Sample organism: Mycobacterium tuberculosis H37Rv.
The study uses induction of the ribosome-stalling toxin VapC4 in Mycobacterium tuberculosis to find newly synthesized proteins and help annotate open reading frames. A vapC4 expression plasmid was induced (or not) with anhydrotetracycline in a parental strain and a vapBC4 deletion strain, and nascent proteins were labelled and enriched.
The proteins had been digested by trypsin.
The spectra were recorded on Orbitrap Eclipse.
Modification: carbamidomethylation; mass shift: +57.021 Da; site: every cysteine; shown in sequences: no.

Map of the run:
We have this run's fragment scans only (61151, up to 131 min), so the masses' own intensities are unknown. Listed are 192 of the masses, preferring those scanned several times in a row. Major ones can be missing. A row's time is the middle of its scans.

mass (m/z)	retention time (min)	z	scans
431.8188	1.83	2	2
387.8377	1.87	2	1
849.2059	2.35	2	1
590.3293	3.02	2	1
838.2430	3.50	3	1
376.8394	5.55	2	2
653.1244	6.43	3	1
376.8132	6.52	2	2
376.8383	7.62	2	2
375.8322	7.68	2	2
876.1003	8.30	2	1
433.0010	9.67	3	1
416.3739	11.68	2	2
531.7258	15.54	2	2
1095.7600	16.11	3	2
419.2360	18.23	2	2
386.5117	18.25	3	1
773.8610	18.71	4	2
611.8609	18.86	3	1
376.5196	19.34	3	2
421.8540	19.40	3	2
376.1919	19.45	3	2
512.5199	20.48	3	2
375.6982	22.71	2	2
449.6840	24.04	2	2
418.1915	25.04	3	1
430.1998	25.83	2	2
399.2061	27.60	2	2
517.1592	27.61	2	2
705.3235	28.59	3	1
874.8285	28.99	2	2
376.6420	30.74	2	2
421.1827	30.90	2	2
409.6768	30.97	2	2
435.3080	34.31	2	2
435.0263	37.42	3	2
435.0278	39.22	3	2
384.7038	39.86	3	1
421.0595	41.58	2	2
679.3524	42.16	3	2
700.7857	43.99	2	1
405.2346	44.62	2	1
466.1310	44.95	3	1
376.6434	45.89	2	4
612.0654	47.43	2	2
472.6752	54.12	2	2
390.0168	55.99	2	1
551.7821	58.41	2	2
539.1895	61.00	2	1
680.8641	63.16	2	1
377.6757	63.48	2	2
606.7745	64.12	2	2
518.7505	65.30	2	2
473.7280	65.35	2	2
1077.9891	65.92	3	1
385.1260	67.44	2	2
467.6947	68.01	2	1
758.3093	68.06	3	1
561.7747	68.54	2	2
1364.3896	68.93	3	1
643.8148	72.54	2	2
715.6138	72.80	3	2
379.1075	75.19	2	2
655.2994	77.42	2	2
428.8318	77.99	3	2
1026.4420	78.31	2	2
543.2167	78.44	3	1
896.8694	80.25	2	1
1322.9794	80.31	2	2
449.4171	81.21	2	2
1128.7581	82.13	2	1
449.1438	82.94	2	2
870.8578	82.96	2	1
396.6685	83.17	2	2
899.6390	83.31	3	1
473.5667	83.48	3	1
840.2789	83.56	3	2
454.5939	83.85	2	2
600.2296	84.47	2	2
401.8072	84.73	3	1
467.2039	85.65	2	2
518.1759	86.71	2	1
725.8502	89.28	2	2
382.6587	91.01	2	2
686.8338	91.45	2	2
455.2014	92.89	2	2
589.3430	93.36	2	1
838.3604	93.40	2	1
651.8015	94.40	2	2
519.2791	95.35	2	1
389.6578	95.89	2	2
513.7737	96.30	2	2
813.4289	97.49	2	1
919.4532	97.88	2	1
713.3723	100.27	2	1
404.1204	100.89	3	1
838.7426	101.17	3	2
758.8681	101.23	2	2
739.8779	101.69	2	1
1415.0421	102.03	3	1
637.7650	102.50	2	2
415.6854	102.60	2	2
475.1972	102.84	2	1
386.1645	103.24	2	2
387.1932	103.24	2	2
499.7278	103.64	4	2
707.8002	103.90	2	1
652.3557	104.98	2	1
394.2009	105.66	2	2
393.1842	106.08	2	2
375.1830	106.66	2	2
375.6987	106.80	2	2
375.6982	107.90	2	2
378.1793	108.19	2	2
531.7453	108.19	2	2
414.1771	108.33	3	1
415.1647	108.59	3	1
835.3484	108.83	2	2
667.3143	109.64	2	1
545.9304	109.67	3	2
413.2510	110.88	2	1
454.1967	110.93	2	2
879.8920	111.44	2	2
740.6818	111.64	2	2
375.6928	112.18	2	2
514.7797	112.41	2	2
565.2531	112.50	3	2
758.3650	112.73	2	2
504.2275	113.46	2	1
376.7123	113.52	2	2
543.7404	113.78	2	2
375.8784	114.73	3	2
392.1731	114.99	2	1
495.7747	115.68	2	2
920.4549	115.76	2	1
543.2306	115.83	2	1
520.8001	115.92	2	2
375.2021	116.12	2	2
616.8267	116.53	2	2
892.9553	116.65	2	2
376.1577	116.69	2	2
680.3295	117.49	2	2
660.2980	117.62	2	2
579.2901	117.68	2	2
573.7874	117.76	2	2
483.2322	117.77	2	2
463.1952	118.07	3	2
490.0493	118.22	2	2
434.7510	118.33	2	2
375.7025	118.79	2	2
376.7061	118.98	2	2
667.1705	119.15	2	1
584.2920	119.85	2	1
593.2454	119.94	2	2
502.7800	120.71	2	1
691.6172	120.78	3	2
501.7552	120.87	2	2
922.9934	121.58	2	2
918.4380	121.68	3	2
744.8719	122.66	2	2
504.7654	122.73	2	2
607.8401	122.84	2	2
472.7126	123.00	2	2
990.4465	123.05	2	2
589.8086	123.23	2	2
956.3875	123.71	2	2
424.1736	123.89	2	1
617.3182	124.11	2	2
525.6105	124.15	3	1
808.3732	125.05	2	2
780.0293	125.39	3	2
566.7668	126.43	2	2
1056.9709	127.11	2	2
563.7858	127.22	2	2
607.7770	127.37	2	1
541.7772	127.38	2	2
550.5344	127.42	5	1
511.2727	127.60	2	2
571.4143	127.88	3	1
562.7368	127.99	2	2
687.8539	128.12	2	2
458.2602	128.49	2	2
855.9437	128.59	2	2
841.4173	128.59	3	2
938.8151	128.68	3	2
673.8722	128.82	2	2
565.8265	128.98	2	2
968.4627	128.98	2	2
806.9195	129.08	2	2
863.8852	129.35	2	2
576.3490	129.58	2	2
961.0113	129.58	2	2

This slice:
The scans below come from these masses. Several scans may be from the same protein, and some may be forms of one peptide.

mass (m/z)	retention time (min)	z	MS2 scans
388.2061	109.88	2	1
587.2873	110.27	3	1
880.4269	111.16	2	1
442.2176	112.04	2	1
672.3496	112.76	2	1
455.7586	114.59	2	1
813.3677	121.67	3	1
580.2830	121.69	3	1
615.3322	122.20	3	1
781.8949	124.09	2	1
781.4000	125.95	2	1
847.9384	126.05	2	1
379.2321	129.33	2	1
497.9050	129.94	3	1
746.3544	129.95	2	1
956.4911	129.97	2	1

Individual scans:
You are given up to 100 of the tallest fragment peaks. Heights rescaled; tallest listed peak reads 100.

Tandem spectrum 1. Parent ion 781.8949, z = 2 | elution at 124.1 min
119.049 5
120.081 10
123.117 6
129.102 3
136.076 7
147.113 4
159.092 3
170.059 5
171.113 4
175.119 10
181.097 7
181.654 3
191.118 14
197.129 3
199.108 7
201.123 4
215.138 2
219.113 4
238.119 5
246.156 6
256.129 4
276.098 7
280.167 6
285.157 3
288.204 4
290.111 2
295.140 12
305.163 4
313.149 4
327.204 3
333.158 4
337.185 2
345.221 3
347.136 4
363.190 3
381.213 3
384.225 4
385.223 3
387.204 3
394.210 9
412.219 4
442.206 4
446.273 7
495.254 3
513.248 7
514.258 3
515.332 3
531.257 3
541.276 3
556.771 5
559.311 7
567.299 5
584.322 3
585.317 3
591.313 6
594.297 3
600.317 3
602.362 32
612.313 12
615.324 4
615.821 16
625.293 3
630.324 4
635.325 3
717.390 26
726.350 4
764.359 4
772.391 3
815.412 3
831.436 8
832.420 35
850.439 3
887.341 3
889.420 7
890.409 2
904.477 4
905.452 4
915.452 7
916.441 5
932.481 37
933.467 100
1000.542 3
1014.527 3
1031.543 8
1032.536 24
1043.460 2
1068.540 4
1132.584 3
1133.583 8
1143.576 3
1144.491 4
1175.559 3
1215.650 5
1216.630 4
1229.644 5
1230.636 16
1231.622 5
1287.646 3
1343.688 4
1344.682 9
Ions assigned: 933.47 y(9); 832.42 y(8); 602.36 y(6); 717.39 y(7); 1032.54 y(10); 1230.64 y(12); 615.82 y(12)^2; 191.12 a(2); 612.31 b(7)-H2O; 120.08 Imm-F; 175.12 y(1); 1344.68 y(14); 1133.58 y(11); 513.25 b(6)-H2O; 199.11 internal-PT; 181.10 internal-PT-H2O; 446.27 y(4); 915.45 y(9)-H2O; 246.16 y(2); 238.12 internal-GPT-H2O; 916.44 y(9)-NH3; 567.30 y(11)^2; 630.32 b(7); 256.13 internal-GPT; 201.12 internal-TV; 219.11 b(2); 171.11 internal-VA; 313.15 internal-GGPT; 333.16 b(4); 305.16 a(4); 531.26 b(6); 1287.65 y(13); 635.33 y(13)-H2O^2; 1014.53 y(10)-H2O; 345.22 y(3)
ID: AFGGPTVTN[Deamidated]DGVTVAR (prob. 0.98)
Protein: Chaperonin GroEL 1 (groEL1, P9WPE9)

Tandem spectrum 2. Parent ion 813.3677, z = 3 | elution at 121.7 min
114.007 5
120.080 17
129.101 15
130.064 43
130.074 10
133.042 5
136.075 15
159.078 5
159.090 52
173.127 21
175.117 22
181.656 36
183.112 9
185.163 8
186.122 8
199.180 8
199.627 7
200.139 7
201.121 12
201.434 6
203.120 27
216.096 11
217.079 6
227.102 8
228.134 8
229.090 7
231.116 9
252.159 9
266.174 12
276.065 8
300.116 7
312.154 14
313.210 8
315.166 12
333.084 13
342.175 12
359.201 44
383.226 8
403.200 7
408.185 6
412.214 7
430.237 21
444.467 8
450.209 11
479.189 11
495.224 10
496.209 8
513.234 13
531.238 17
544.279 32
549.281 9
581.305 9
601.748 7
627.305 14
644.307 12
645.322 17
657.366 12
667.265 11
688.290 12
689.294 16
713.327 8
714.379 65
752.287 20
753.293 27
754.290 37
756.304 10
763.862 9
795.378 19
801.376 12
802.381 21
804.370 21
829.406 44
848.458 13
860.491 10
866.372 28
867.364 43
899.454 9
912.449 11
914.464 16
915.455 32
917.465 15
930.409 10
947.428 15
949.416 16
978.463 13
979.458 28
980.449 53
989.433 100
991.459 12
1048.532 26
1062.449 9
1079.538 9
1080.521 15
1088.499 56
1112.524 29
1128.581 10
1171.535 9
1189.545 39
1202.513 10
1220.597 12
Ions assigned: 989.43 y(9); 714.38 y(7); 1088.50 y(10); 159.09 Imm-W; 829.41 y(8); 359.20 y(3); 1189.55 y(11); 544.28 y(5); 203.12 a(2); 175.12 y(1); 430.24 y(4); 333.08 internal-CDG; 657.37 y(6); 342.18 y(3)-NH3; 495.22 y(9)^2; 930.41 b(9)-H2O; 1062.45 b(10); 231.12 b(2); 1171.54 y(11)-H2O; 133.04 Imm-C(cam)
ID: MVQNTSTDANWTVCDGLNAPSR as its M+1 isotope (prob. 0.99)
Protein: ESX-3 secretion system ATPase EccB3 (eccB3, P9WNR3)

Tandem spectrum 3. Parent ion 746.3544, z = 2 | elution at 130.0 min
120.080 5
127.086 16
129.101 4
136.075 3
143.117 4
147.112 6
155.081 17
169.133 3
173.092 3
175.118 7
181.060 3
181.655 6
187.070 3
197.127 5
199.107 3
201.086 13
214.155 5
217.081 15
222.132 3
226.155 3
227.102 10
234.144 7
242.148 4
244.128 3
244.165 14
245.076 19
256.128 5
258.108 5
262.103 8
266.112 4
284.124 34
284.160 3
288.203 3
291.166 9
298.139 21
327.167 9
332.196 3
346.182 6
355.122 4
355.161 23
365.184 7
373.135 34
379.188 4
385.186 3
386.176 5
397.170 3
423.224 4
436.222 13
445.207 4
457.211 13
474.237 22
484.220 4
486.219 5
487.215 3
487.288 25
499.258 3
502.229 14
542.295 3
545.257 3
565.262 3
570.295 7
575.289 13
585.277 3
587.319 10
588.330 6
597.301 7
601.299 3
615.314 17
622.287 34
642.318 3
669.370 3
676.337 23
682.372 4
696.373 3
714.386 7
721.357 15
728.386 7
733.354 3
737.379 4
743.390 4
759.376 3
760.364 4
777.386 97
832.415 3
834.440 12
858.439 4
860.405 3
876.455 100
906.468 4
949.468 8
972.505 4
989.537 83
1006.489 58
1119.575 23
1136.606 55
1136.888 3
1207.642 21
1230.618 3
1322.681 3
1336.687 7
Ions assigned: 1006.49 y(10); 373.14 b(3); 622.29 y(6); 1119.58 y(11); 245.08 b(2); 615.31 y(12)-H2O^2; 721.36 y(7); 217.08 a(2); 436.22 y(4); 834.44 y(8); 949.47 y(9); 234.14 y(2); 365.18 y(3); 147.11 y(1); 486.22 b(4); 258.11 internal-GEA; 355.12 b(3)-H2O; 129.10 y(1)-H2O; 1230.62 y(12)-NH3; 565.26 y(5)
ID: DEQIGDLVGEAMSK (prob. 0.99)
Protein: Chaperonin GroEL 1 (groEL1, P9WPE9)

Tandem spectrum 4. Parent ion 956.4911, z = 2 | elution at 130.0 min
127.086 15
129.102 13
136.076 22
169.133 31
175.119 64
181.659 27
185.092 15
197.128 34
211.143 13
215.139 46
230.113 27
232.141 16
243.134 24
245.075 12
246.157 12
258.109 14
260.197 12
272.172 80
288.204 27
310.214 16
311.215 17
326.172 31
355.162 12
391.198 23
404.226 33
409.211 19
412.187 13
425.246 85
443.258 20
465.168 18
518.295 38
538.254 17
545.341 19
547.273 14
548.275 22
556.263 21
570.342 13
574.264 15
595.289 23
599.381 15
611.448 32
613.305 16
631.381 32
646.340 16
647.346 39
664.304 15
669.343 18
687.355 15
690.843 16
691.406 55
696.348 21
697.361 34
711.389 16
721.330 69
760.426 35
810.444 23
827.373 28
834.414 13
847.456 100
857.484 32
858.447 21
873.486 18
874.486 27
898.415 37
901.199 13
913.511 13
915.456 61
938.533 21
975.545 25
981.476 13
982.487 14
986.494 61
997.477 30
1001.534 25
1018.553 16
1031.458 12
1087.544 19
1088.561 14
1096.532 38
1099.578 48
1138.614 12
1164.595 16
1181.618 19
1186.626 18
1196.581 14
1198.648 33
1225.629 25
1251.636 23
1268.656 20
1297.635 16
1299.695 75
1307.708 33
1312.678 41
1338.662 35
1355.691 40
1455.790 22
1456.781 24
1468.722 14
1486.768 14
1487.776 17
Ions assigned: 1299.70 y(13); 175.12 y(1); 986.49 y(10); 915.46 y(9); 1099.58 y(11); 1198.65 y(12); 404.23 y(4); 1456.78 y(15) isotope; 595.29 b(8)-H2O; 1455.79 y(15); 1181.62 y(12)-NH3; 246.16 y(2)
ID: GGADGVGVTVIAGPLEDTGAR (prob. 0.99)
Protein: ESX-3 secretion system ATPase EccB3 (eccB3, P9WNR3)

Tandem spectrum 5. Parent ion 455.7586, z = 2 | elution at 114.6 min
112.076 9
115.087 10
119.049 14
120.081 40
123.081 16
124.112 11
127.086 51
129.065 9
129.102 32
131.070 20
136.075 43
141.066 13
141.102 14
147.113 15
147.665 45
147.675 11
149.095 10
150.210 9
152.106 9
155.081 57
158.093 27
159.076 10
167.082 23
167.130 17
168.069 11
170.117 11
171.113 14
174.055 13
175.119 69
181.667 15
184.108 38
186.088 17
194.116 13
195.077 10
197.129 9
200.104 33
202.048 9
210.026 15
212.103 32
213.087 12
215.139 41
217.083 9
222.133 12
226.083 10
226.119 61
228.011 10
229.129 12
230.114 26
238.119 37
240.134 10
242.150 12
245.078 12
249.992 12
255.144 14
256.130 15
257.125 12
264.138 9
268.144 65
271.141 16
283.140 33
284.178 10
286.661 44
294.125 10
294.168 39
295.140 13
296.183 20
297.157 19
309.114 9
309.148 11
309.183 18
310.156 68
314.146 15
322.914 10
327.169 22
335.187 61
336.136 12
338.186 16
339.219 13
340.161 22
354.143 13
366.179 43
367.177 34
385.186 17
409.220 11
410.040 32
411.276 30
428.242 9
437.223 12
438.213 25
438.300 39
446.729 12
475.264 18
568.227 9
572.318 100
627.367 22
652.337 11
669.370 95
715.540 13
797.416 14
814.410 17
Ions assigned: 572.32 y(5); 669.37 y(6); 175.12 y(1); 335.19 y(6)^2; 286.66 y(5)^2; 158.09 y(1)-NH3; 297.16 internal-PAQ; 475.26 y(4); 229.13 y(4)-H2O^2; 242.15 b(3); 652.34 y(6)-NH3; 129.07 b(2)
ID: GALPPAQTR (prob. 0.95)
Protein: Possible carboxylase (Rv1722, P71980)

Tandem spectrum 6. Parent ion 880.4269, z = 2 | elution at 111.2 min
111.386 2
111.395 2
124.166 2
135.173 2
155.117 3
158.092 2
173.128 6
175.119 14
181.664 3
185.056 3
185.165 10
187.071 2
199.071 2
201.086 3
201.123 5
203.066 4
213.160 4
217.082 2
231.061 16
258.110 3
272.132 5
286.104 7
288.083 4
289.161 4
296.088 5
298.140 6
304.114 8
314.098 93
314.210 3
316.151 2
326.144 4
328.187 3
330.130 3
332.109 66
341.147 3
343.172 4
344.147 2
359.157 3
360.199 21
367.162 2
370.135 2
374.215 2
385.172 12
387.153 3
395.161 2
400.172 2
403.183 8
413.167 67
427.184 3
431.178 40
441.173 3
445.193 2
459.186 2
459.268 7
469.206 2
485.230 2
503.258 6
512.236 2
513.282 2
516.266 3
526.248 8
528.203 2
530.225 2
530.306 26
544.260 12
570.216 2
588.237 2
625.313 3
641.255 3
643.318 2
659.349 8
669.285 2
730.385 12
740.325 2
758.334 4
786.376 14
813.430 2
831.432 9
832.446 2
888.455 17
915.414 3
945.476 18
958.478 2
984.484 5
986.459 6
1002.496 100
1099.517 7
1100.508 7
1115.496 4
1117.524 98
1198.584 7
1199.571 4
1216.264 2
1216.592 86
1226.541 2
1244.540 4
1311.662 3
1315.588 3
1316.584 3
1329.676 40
Ions assigned: 1002.50 y(11); 1117.52 y(12); 314.10 b(3)-H2O; 1216.59 y(13); 413.17 b(4)-H2O; 332.11 b(3); 431.18 b(4); 1329.68 y(14); 530.31 y(5); 360.20 y(3); 945.48 y(10); 888.46 y(9); 231.06 b(2); 175.12 y(1); 730.39 y(7); 544.26 b(5); 185.17 internal-VI-CO; 831.43 y(8); 403.18 a(4); 659.35 y(6); 304.11 a(3); 526.25 b(5)-H2O; 459.27 y(4); 1099.52 y(12)-H2O; 1198.58 y(13)-H2O; 173.13 internal-TV-CO; 298.14 internal-DTV-H2O; 201.12 internal-TV; 984.48 y(11)-H2O; 272.13 y(2)-NH3; 1199.57 y(13)-NH3; 213.16 internal-VI; 203.07 a(2); 289.16 y(2); 343.17 y(3)-NH3; 516.27 a(5); 1311.66 y(14)-H2O; 201.09 internal-AE; 314.21 internal-TVI; 328.19 internal-IVD; 359.16 internal-GTAE; 158.09 y(1)-NH3; 199.07 internal-DT-H2O; 316.15 internal-DTV; 513.28 y(5)-NH3; 217.08 internal-DT
ID: DDTVIVDGGGTAEAVANR (prob. 0.99)
Protein: Chaperonin GroEL 1 (groEL1, P9WPE9)
Probably co-isolated: VSAGEAEEAEPADEGAAR (2+, m/z 879.89): 374.22 y(4); 503.26 y(5); 786.38 y(8); 915.41 y(9); 986.46 y(10); 1115.50 y(11); 1244.54 y(12)

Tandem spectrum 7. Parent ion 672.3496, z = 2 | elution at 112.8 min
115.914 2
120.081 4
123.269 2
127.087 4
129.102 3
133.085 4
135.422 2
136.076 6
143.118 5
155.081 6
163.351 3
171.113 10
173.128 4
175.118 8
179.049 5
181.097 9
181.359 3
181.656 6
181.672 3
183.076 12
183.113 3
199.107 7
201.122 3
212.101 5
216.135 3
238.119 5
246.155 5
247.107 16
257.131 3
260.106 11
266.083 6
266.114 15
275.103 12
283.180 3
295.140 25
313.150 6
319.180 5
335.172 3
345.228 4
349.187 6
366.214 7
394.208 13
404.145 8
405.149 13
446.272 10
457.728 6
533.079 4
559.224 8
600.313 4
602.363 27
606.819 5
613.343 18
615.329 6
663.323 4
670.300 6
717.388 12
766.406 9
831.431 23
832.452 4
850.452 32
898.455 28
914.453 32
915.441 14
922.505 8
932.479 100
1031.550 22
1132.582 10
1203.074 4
Compared with scan 1, the neutral mass is about 219.09 Da lighter. The peaks in common include that scan's y(1), y(2), y(3), y(4), y(6) and y(7).
Ions assigned: 932.48 y(9); 602.36 y(6); 295.14 b(4)-H2O; 831.43 y(8); 1031.55 y(10); 915.44 y(9)-NH3; 394.21 b(5)-H2O; 717.39 y(7); 171.11 internal-VA; 1132.58 y(11); 446.27 y(4); 181.10 internal-PT-H2O; 175.12 y(1); 199.11 internal-PT; 615.33 y(12)^2; 313.15 b(4); 155.08 internal-GP; 246.16 y(2); 143.12 internal-VA-CO; 606.82 y(12)-NH3^2; 212.10 b(3); 127.09 internal-GP-CO; 345.23 y(3); 173.13 internal-TV-CO; 201.12 internal-TV; 183.11 internal-TV-H2O
ID: GGPTVTNDGVTVAR (prob. 0.99)
Protein: Chaperonin GroEL 1 (groEL1, P9WPE9)

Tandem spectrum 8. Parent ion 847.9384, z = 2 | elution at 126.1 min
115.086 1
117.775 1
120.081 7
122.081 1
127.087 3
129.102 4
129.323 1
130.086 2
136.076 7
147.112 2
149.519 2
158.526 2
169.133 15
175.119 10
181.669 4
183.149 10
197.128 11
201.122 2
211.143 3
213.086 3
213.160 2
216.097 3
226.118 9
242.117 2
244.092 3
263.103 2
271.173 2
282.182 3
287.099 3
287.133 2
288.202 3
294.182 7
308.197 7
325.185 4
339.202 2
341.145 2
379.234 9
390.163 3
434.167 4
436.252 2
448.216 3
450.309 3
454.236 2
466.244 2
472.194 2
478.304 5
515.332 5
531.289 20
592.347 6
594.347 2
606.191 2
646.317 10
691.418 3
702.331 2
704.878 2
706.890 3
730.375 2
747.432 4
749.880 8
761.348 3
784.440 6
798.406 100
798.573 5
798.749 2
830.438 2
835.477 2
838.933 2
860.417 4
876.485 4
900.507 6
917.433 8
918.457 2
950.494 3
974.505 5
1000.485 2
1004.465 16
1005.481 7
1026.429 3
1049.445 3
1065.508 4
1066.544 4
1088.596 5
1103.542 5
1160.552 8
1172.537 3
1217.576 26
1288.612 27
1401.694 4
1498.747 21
Ions assigned: 798.41 y(17)^2; 1288.61 y(14); 1217.58 y(13); 1498.75 y(16); 531.29 y(5); 1004.47 y(10); 169.13 a(2); 197.13 b(2); 175.12 y(1); 183.15 internal-PI-CO; 646.32 y(6); 379.23 internal-PPIA; 749.88 y(16)^2; 917.43 y(9); 1160.55 y(12); 308.20 internal-PPI; 294.18 b(3); 592.35 b(7); 478.30 b(5); 1103.54 y(11); 1401.69 y(15); 860.42 y(8); 211.14 internal-PI; 244.09 internal-DAG; 761.35 y(7); 691.42 b(8); 450.31 a(5); 282.18 internal-PIA; 287.13 y(2)-NH3; 339.20 internal-PIAG; 835.48 b(10); 838.93 precursor-H2O^2
ID: VPPIAGGVSGVDDAGVER (prob. 0.99)
Protein: Sulfate/thiosulfate import ATP-binding protein CysA (cysA, P9WQM1)

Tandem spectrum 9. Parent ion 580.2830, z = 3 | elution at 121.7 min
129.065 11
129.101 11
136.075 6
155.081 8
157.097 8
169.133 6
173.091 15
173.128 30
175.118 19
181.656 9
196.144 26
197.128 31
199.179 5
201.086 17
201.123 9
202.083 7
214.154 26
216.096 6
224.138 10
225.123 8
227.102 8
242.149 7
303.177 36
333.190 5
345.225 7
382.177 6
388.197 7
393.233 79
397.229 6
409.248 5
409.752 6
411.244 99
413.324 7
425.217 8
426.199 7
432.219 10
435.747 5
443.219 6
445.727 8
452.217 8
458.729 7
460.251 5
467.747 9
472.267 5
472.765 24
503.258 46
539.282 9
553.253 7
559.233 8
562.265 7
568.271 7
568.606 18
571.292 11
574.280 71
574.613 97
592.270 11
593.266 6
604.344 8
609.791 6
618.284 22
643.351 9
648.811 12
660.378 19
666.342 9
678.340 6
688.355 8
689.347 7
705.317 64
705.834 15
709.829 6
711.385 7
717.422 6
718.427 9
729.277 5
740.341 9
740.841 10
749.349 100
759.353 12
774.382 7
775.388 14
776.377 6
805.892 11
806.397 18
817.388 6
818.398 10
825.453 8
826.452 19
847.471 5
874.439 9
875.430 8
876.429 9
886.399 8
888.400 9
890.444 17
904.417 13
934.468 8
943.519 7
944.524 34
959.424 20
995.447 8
Ions assigned: 749.35 y(13)^2; 574.61 precursor-NH3^3; 574.28 precursor-H2O^3; 214.15 a(3); 175.12 y(1); 806.40 y(14)^2 isotope; 129.07 b(2); 805.89 y(14)^2; 740.84 y(13)-NH3^2; 224.14 b(3)-H2O; 740.34 y(13)-H2O^2; 995.45 b(9); 242.15 b(3); 568.27 b(6)-H2O; 345.23 y(3); 443.22 y(4)-NH3; 136.08 Imm-Y; 460.25 y(4)
ID: AGIQSEVYM[Oxidation]GNLDAVR (prob. 0.70)
Protein: GDP-mannose 4,6-dehydratase (gmdA, P71790), if the peptide is right

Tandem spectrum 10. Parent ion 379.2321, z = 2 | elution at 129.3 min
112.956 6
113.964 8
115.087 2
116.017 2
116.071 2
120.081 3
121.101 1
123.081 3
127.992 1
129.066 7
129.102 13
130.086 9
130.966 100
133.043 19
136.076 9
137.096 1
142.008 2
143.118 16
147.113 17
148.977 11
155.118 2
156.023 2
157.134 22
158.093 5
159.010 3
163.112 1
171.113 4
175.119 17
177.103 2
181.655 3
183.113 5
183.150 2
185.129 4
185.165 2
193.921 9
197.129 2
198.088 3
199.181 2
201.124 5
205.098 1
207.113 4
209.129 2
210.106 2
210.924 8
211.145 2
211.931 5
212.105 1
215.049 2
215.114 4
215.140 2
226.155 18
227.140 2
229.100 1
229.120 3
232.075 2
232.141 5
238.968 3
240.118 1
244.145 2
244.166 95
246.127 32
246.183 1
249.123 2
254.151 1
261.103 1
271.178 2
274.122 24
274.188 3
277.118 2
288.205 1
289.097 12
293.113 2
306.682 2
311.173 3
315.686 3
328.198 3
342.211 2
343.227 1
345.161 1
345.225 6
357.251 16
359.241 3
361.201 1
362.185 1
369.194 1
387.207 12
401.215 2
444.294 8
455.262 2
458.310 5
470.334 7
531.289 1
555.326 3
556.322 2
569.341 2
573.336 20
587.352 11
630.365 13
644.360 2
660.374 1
Ions assigned: 157.13 a(2); 573.34 y(5); 175.12 y(1); 444.29 y(4); 345.23 y(3); 158.09 y(1)-NH3; 232.14 y(2); 215.11 y(2)-NH3; 185.13 b(2); 328.20 y(3)-NH3; 555.33 y(5)-H2O
ID: AIEVIGR (prob. 0.75)
Protein: Small ribosomal subunit protein bS16 (rpsP, P9WH53) (or a close relative), if the peptide is right
Probably co-isolated: GACLLPK (2+, m/z 379.71): 129.07 b(2); 147.11 y(1); 244.17 y(2); 289.10 b(3); 357.25 y(3); 470.33 y(4); 630.37 y(5)

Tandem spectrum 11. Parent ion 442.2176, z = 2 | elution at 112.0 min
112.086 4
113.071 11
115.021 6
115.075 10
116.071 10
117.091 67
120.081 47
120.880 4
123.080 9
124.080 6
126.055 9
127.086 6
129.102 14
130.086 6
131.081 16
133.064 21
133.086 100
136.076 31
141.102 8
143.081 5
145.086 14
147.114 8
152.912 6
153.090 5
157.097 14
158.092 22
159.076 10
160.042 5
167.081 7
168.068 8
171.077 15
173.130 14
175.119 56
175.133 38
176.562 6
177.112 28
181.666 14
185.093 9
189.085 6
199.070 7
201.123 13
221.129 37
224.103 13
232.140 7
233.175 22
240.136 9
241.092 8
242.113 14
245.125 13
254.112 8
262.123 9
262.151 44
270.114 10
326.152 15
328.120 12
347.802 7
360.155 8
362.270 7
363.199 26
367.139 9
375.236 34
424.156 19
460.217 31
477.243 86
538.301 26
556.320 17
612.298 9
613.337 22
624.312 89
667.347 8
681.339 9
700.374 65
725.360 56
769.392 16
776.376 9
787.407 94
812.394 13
Ions assigned: 624.31 y(5); 477.24 y(4); 175.12 y(1); 725.36 y(6); 120.08 Imm-F; 262.15 y(2); 460.22 y(4)-NH3; 363.20 y(3); 158.09 y(1)-NH3; 131.08 a(2); 242.11 b(3)-H2O; 245.13 y(2)-NH3; 812.39 y(7); 159.08 b(2); 112.09 Imm-R-NH3
ID: ASTFNTSR (prob. 0.99)
Protein: GDP-mannose 4,6-dehydratase (gmdA, P71790)

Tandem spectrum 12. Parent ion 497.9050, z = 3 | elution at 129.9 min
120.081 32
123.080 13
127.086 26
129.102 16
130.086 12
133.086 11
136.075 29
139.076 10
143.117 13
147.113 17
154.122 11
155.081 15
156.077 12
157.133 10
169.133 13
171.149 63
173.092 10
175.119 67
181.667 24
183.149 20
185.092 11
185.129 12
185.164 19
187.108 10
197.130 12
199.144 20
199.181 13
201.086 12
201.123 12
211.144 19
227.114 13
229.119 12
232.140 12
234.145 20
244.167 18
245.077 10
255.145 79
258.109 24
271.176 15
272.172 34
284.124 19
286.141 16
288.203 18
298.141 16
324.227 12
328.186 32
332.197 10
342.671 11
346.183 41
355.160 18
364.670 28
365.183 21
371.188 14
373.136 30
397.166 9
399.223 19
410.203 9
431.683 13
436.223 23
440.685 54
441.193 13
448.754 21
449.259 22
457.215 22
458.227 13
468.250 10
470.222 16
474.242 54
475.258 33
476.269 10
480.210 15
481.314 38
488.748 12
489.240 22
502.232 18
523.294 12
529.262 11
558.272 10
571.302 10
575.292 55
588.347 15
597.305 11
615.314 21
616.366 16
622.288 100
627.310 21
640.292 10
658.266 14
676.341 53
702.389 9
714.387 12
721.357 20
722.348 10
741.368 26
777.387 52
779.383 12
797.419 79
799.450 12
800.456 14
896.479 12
Same neutral mass as scan 3, at another charge and at about the same time. Shared peaks include scan 3's b(2), b(3), y(1), y(2), y(3), y(4), y(6) and y(7).
Ions assigned: 622.29 y(6); 373.14 b(3); 436.22 y(4); 615.31 y(12)-H2O^2; 365.18 y(3); 721.36 y(7); 234.15 y(2); 147.11 y(1); 129.10 y(1)-H2O; 658.27 b(6); 130.09 y(1)-NH3; 245.08 b(2)
ID: DEQIGDLVGEAMSK (prob. 0.90)
Protein: Chaperonin GroEL 1 (groEL1, P9WPE9)

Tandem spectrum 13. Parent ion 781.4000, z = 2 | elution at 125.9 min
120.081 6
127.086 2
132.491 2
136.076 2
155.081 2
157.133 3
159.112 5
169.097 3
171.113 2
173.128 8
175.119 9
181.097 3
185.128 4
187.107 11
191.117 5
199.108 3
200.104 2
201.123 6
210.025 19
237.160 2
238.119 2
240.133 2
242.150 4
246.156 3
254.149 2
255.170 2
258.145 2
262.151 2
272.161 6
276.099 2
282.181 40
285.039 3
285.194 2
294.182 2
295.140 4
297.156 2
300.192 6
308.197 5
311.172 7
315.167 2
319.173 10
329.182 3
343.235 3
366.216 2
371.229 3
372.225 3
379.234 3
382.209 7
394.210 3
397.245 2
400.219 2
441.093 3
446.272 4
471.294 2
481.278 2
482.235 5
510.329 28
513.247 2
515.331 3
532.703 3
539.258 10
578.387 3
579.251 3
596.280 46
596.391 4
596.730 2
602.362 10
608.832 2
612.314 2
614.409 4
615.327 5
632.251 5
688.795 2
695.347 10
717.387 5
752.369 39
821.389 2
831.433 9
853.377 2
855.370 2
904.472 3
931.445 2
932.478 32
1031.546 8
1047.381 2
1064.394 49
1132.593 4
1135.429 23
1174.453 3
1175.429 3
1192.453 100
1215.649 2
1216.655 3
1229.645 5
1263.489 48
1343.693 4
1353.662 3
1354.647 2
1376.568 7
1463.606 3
Compared with scan 1, this peptide measures about 0.99 Da lighter. The peaks in common include scan 1's y(1), y(2), y(4), y(6) and y(7). Shifted by that mass: that scan's y(8) to 831.43, y(9) to 932.48, y(10) to 1031.55, y(11) to 1132.59, y(12) to 1229.65.
Ions assigned: 932.48 y(9); 602.36 y(6); 175.12 y(1); 831.43 y(8); 1031.55 y(10); 120.08 Imm-F; 615.33 y(12)^2; 1229.65 y(12); 717.39 y(7); 191.12 a(2); 1343.69 y(14); 446.27 y(4); 1132.59 y(11); 246.16 y(2); 513.25 b(6)-H2O; 612.31 b(7)-H2O
ID: AFGGPTVTNDGVTVAR (prob. 0.90)
Protein: Chaperonin GroEL 1 (groEL1, P9WPE9)

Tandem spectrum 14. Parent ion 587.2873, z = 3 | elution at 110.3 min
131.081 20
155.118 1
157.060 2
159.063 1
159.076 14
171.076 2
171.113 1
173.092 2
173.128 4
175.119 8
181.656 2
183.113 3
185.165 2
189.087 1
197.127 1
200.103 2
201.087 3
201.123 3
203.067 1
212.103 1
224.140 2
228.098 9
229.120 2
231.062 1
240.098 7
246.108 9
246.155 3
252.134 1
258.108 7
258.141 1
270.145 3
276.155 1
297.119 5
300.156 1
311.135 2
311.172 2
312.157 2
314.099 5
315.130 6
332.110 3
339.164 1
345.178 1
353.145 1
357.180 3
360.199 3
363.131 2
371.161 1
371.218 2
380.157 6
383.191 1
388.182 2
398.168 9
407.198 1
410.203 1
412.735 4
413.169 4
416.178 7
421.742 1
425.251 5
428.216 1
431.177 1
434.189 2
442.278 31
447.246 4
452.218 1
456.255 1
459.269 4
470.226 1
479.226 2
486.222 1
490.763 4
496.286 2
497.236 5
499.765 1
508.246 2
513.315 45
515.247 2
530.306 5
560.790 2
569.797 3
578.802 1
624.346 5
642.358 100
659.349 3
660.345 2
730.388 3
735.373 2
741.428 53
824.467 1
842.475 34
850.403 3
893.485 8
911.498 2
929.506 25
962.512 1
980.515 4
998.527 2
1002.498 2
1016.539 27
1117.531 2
Same neutral mass as scan 6, at another charge. The peaks in common include that scan's y(1), y(3), y(4), y(5), y(6), y(7), y(11) and y(12).
Ions assigned: 175.12 y(1); 530.31 y(5); 314.10 b(3)-H2O; 413.17 b(4)-H2O; 459.27 y(4); 360.20 y(3); 659.35 y(6); 357.18 y(7)-NH3^2; 730.39 y(7); 332.11 b(3); 1117.53 y(12); 1002.50 y(11); 231.06 b(2); 431.18 b(4); 203.07 a(2)
ID: DDTVIVDGGGTAEAVANR (prob. 0.90)
Protein: Chaperonin GroEL 1 (groEL1, P9WPE9)
Probably co-isolated: SASSTVEAPVAR (2+, m/z 587.81): 159.08 b(2); 246.11 b(3); 246.16 y(2); 434.19 b(5); 442.28 y(4); 513.32 y(5); 642.36 y(6); 741.43 y(7); 842.48 y(8); 929.51 y(9); 1016.54 y(10)

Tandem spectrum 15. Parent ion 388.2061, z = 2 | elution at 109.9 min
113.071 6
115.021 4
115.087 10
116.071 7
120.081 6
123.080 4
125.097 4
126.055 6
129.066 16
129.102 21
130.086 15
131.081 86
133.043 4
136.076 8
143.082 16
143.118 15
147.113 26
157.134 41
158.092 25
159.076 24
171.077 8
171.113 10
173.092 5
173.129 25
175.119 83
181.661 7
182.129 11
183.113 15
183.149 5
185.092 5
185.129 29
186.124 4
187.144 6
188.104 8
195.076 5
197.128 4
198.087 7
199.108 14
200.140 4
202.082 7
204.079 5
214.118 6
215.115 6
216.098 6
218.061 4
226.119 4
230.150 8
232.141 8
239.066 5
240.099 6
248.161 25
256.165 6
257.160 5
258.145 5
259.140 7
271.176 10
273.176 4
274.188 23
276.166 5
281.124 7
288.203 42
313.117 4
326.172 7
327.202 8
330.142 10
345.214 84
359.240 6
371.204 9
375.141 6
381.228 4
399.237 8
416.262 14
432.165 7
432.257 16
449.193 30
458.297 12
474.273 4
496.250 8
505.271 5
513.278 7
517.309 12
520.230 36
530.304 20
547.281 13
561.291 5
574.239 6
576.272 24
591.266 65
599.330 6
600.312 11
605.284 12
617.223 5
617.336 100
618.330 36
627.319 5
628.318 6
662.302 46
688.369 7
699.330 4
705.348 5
Ions assigned: 617.34 y(5); 131.08 a(2); 175.12 y(1); 288.20 y(2); 158.09 y(1)-NH3; 159.08 b(2); 530.30 y(4); 416.26 y(3); 600.31 y(5)-NH3; 330.14 internal-SNQ; 271.18 y(2)-NH3; 399.24 y(3)-NH3; 688.37 y(6); 513.28 y(4)-NH3; 599.33 y(5)-H2O
ID: SASNQLR (prob. 0.99)
Protein: Large ribosomal subunit protein bL25 (rplY, P9WHB5)
Probably co-isolated: LAAAGCGR (2+, m/z 388.20): 185.13 b(2); 232.14 y(2); 256.17 b(3); 327.20 b(4); 449.19 y(4); 520.23 y(5); 591.27 y(6); 662.30 y(7)

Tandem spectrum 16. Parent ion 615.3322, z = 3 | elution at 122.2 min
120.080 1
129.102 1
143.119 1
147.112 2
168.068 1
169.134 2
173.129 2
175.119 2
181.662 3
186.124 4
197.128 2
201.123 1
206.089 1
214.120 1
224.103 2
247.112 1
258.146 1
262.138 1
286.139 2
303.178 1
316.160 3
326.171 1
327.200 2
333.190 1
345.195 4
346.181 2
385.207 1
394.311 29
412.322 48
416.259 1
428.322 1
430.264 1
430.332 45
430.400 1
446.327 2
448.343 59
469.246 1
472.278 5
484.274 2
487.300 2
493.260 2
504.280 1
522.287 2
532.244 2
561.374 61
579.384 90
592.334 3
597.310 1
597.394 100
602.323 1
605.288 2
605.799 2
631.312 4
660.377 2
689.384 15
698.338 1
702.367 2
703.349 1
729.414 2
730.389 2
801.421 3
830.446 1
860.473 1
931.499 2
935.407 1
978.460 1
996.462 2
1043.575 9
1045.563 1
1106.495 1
Ions assigned: 689.38 y(7); 1043.58 y(11); 631.31 b(6); 345.20 y(7)^2; 186.12 y(2)-H2O; 801.42 b(8); 592.33 y(6); 493.26 y(5); 484.27 b(5); 730.39 b(7); 522.29 y(11)^2; 147.11 y(1); 286.14 b(3); 129.10 y(1)-H2O; 385.21 b(4); 143.12 a(2); 258.15 a(3)
ID: VADVVM[Oxidation]VAPGSIPVTTSGK (prob. 0.90)
Protein: 4-hydroxyphenylalkanoate adenylyltransferase (fadD29, P95141)

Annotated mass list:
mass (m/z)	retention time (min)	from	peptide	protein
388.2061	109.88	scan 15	SASNQLR	rplY
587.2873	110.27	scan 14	DDTVIVDGGGTAEAVANR	groEL1
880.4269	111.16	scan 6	DDTVIVDGGGTAEAVANR	groEL1
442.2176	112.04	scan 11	ASTFNTSR	gmdA
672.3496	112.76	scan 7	GGPTVTNDGVTVAR	groEL1
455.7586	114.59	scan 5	GALPPAQTR	Possible carboxylase (P71980)
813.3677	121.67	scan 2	MVQNTSTDANWTVCDGLNAPSR as its M+1 isotope	eccB3
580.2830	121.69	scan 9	AGIQSEVYM[Oxidation]GNLDAVR (uncertain)	gmdA, if the peptide is right
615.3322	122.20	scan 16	VADVVM[Oxidation]VAPGSIPVTTSGK	fadD29
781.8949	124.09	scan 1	AFGGPTVTN[Deamidated]DGVTVAR	groEL1
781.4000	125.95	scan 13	AFGGPTVTNDGVTVAR	groEL1
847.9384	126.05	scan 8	VPPIAGGVSGVDDAGVER	cysA
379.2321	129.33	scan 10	AIEVIGR (uncertain)	rpsP (or a close relative), if the peptide is right
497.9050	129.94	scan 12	DEQIGDLVGEAMSK	groEL1
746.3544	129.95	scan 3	DEQIGDLVGEAMSK	groEL1
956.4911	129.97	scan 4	GGADGVGVTVIAGPLEDTGAR	eccB3

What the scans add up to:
- Scans 1, 3, 6, 7, 12, 13 and 14: 4 peptides of Chaperonin GroEL 1 (groEL1, P9WPE9). These scans cover residues 42-57, 153-166 and 326-343 of its 539 residues.
- Scans 2 and 4: 2 peptides of ESX-3 secretion system ATPase EccB3 (eccB3, P9WNR3). These scans cover residues 168-210 of its 538 residues.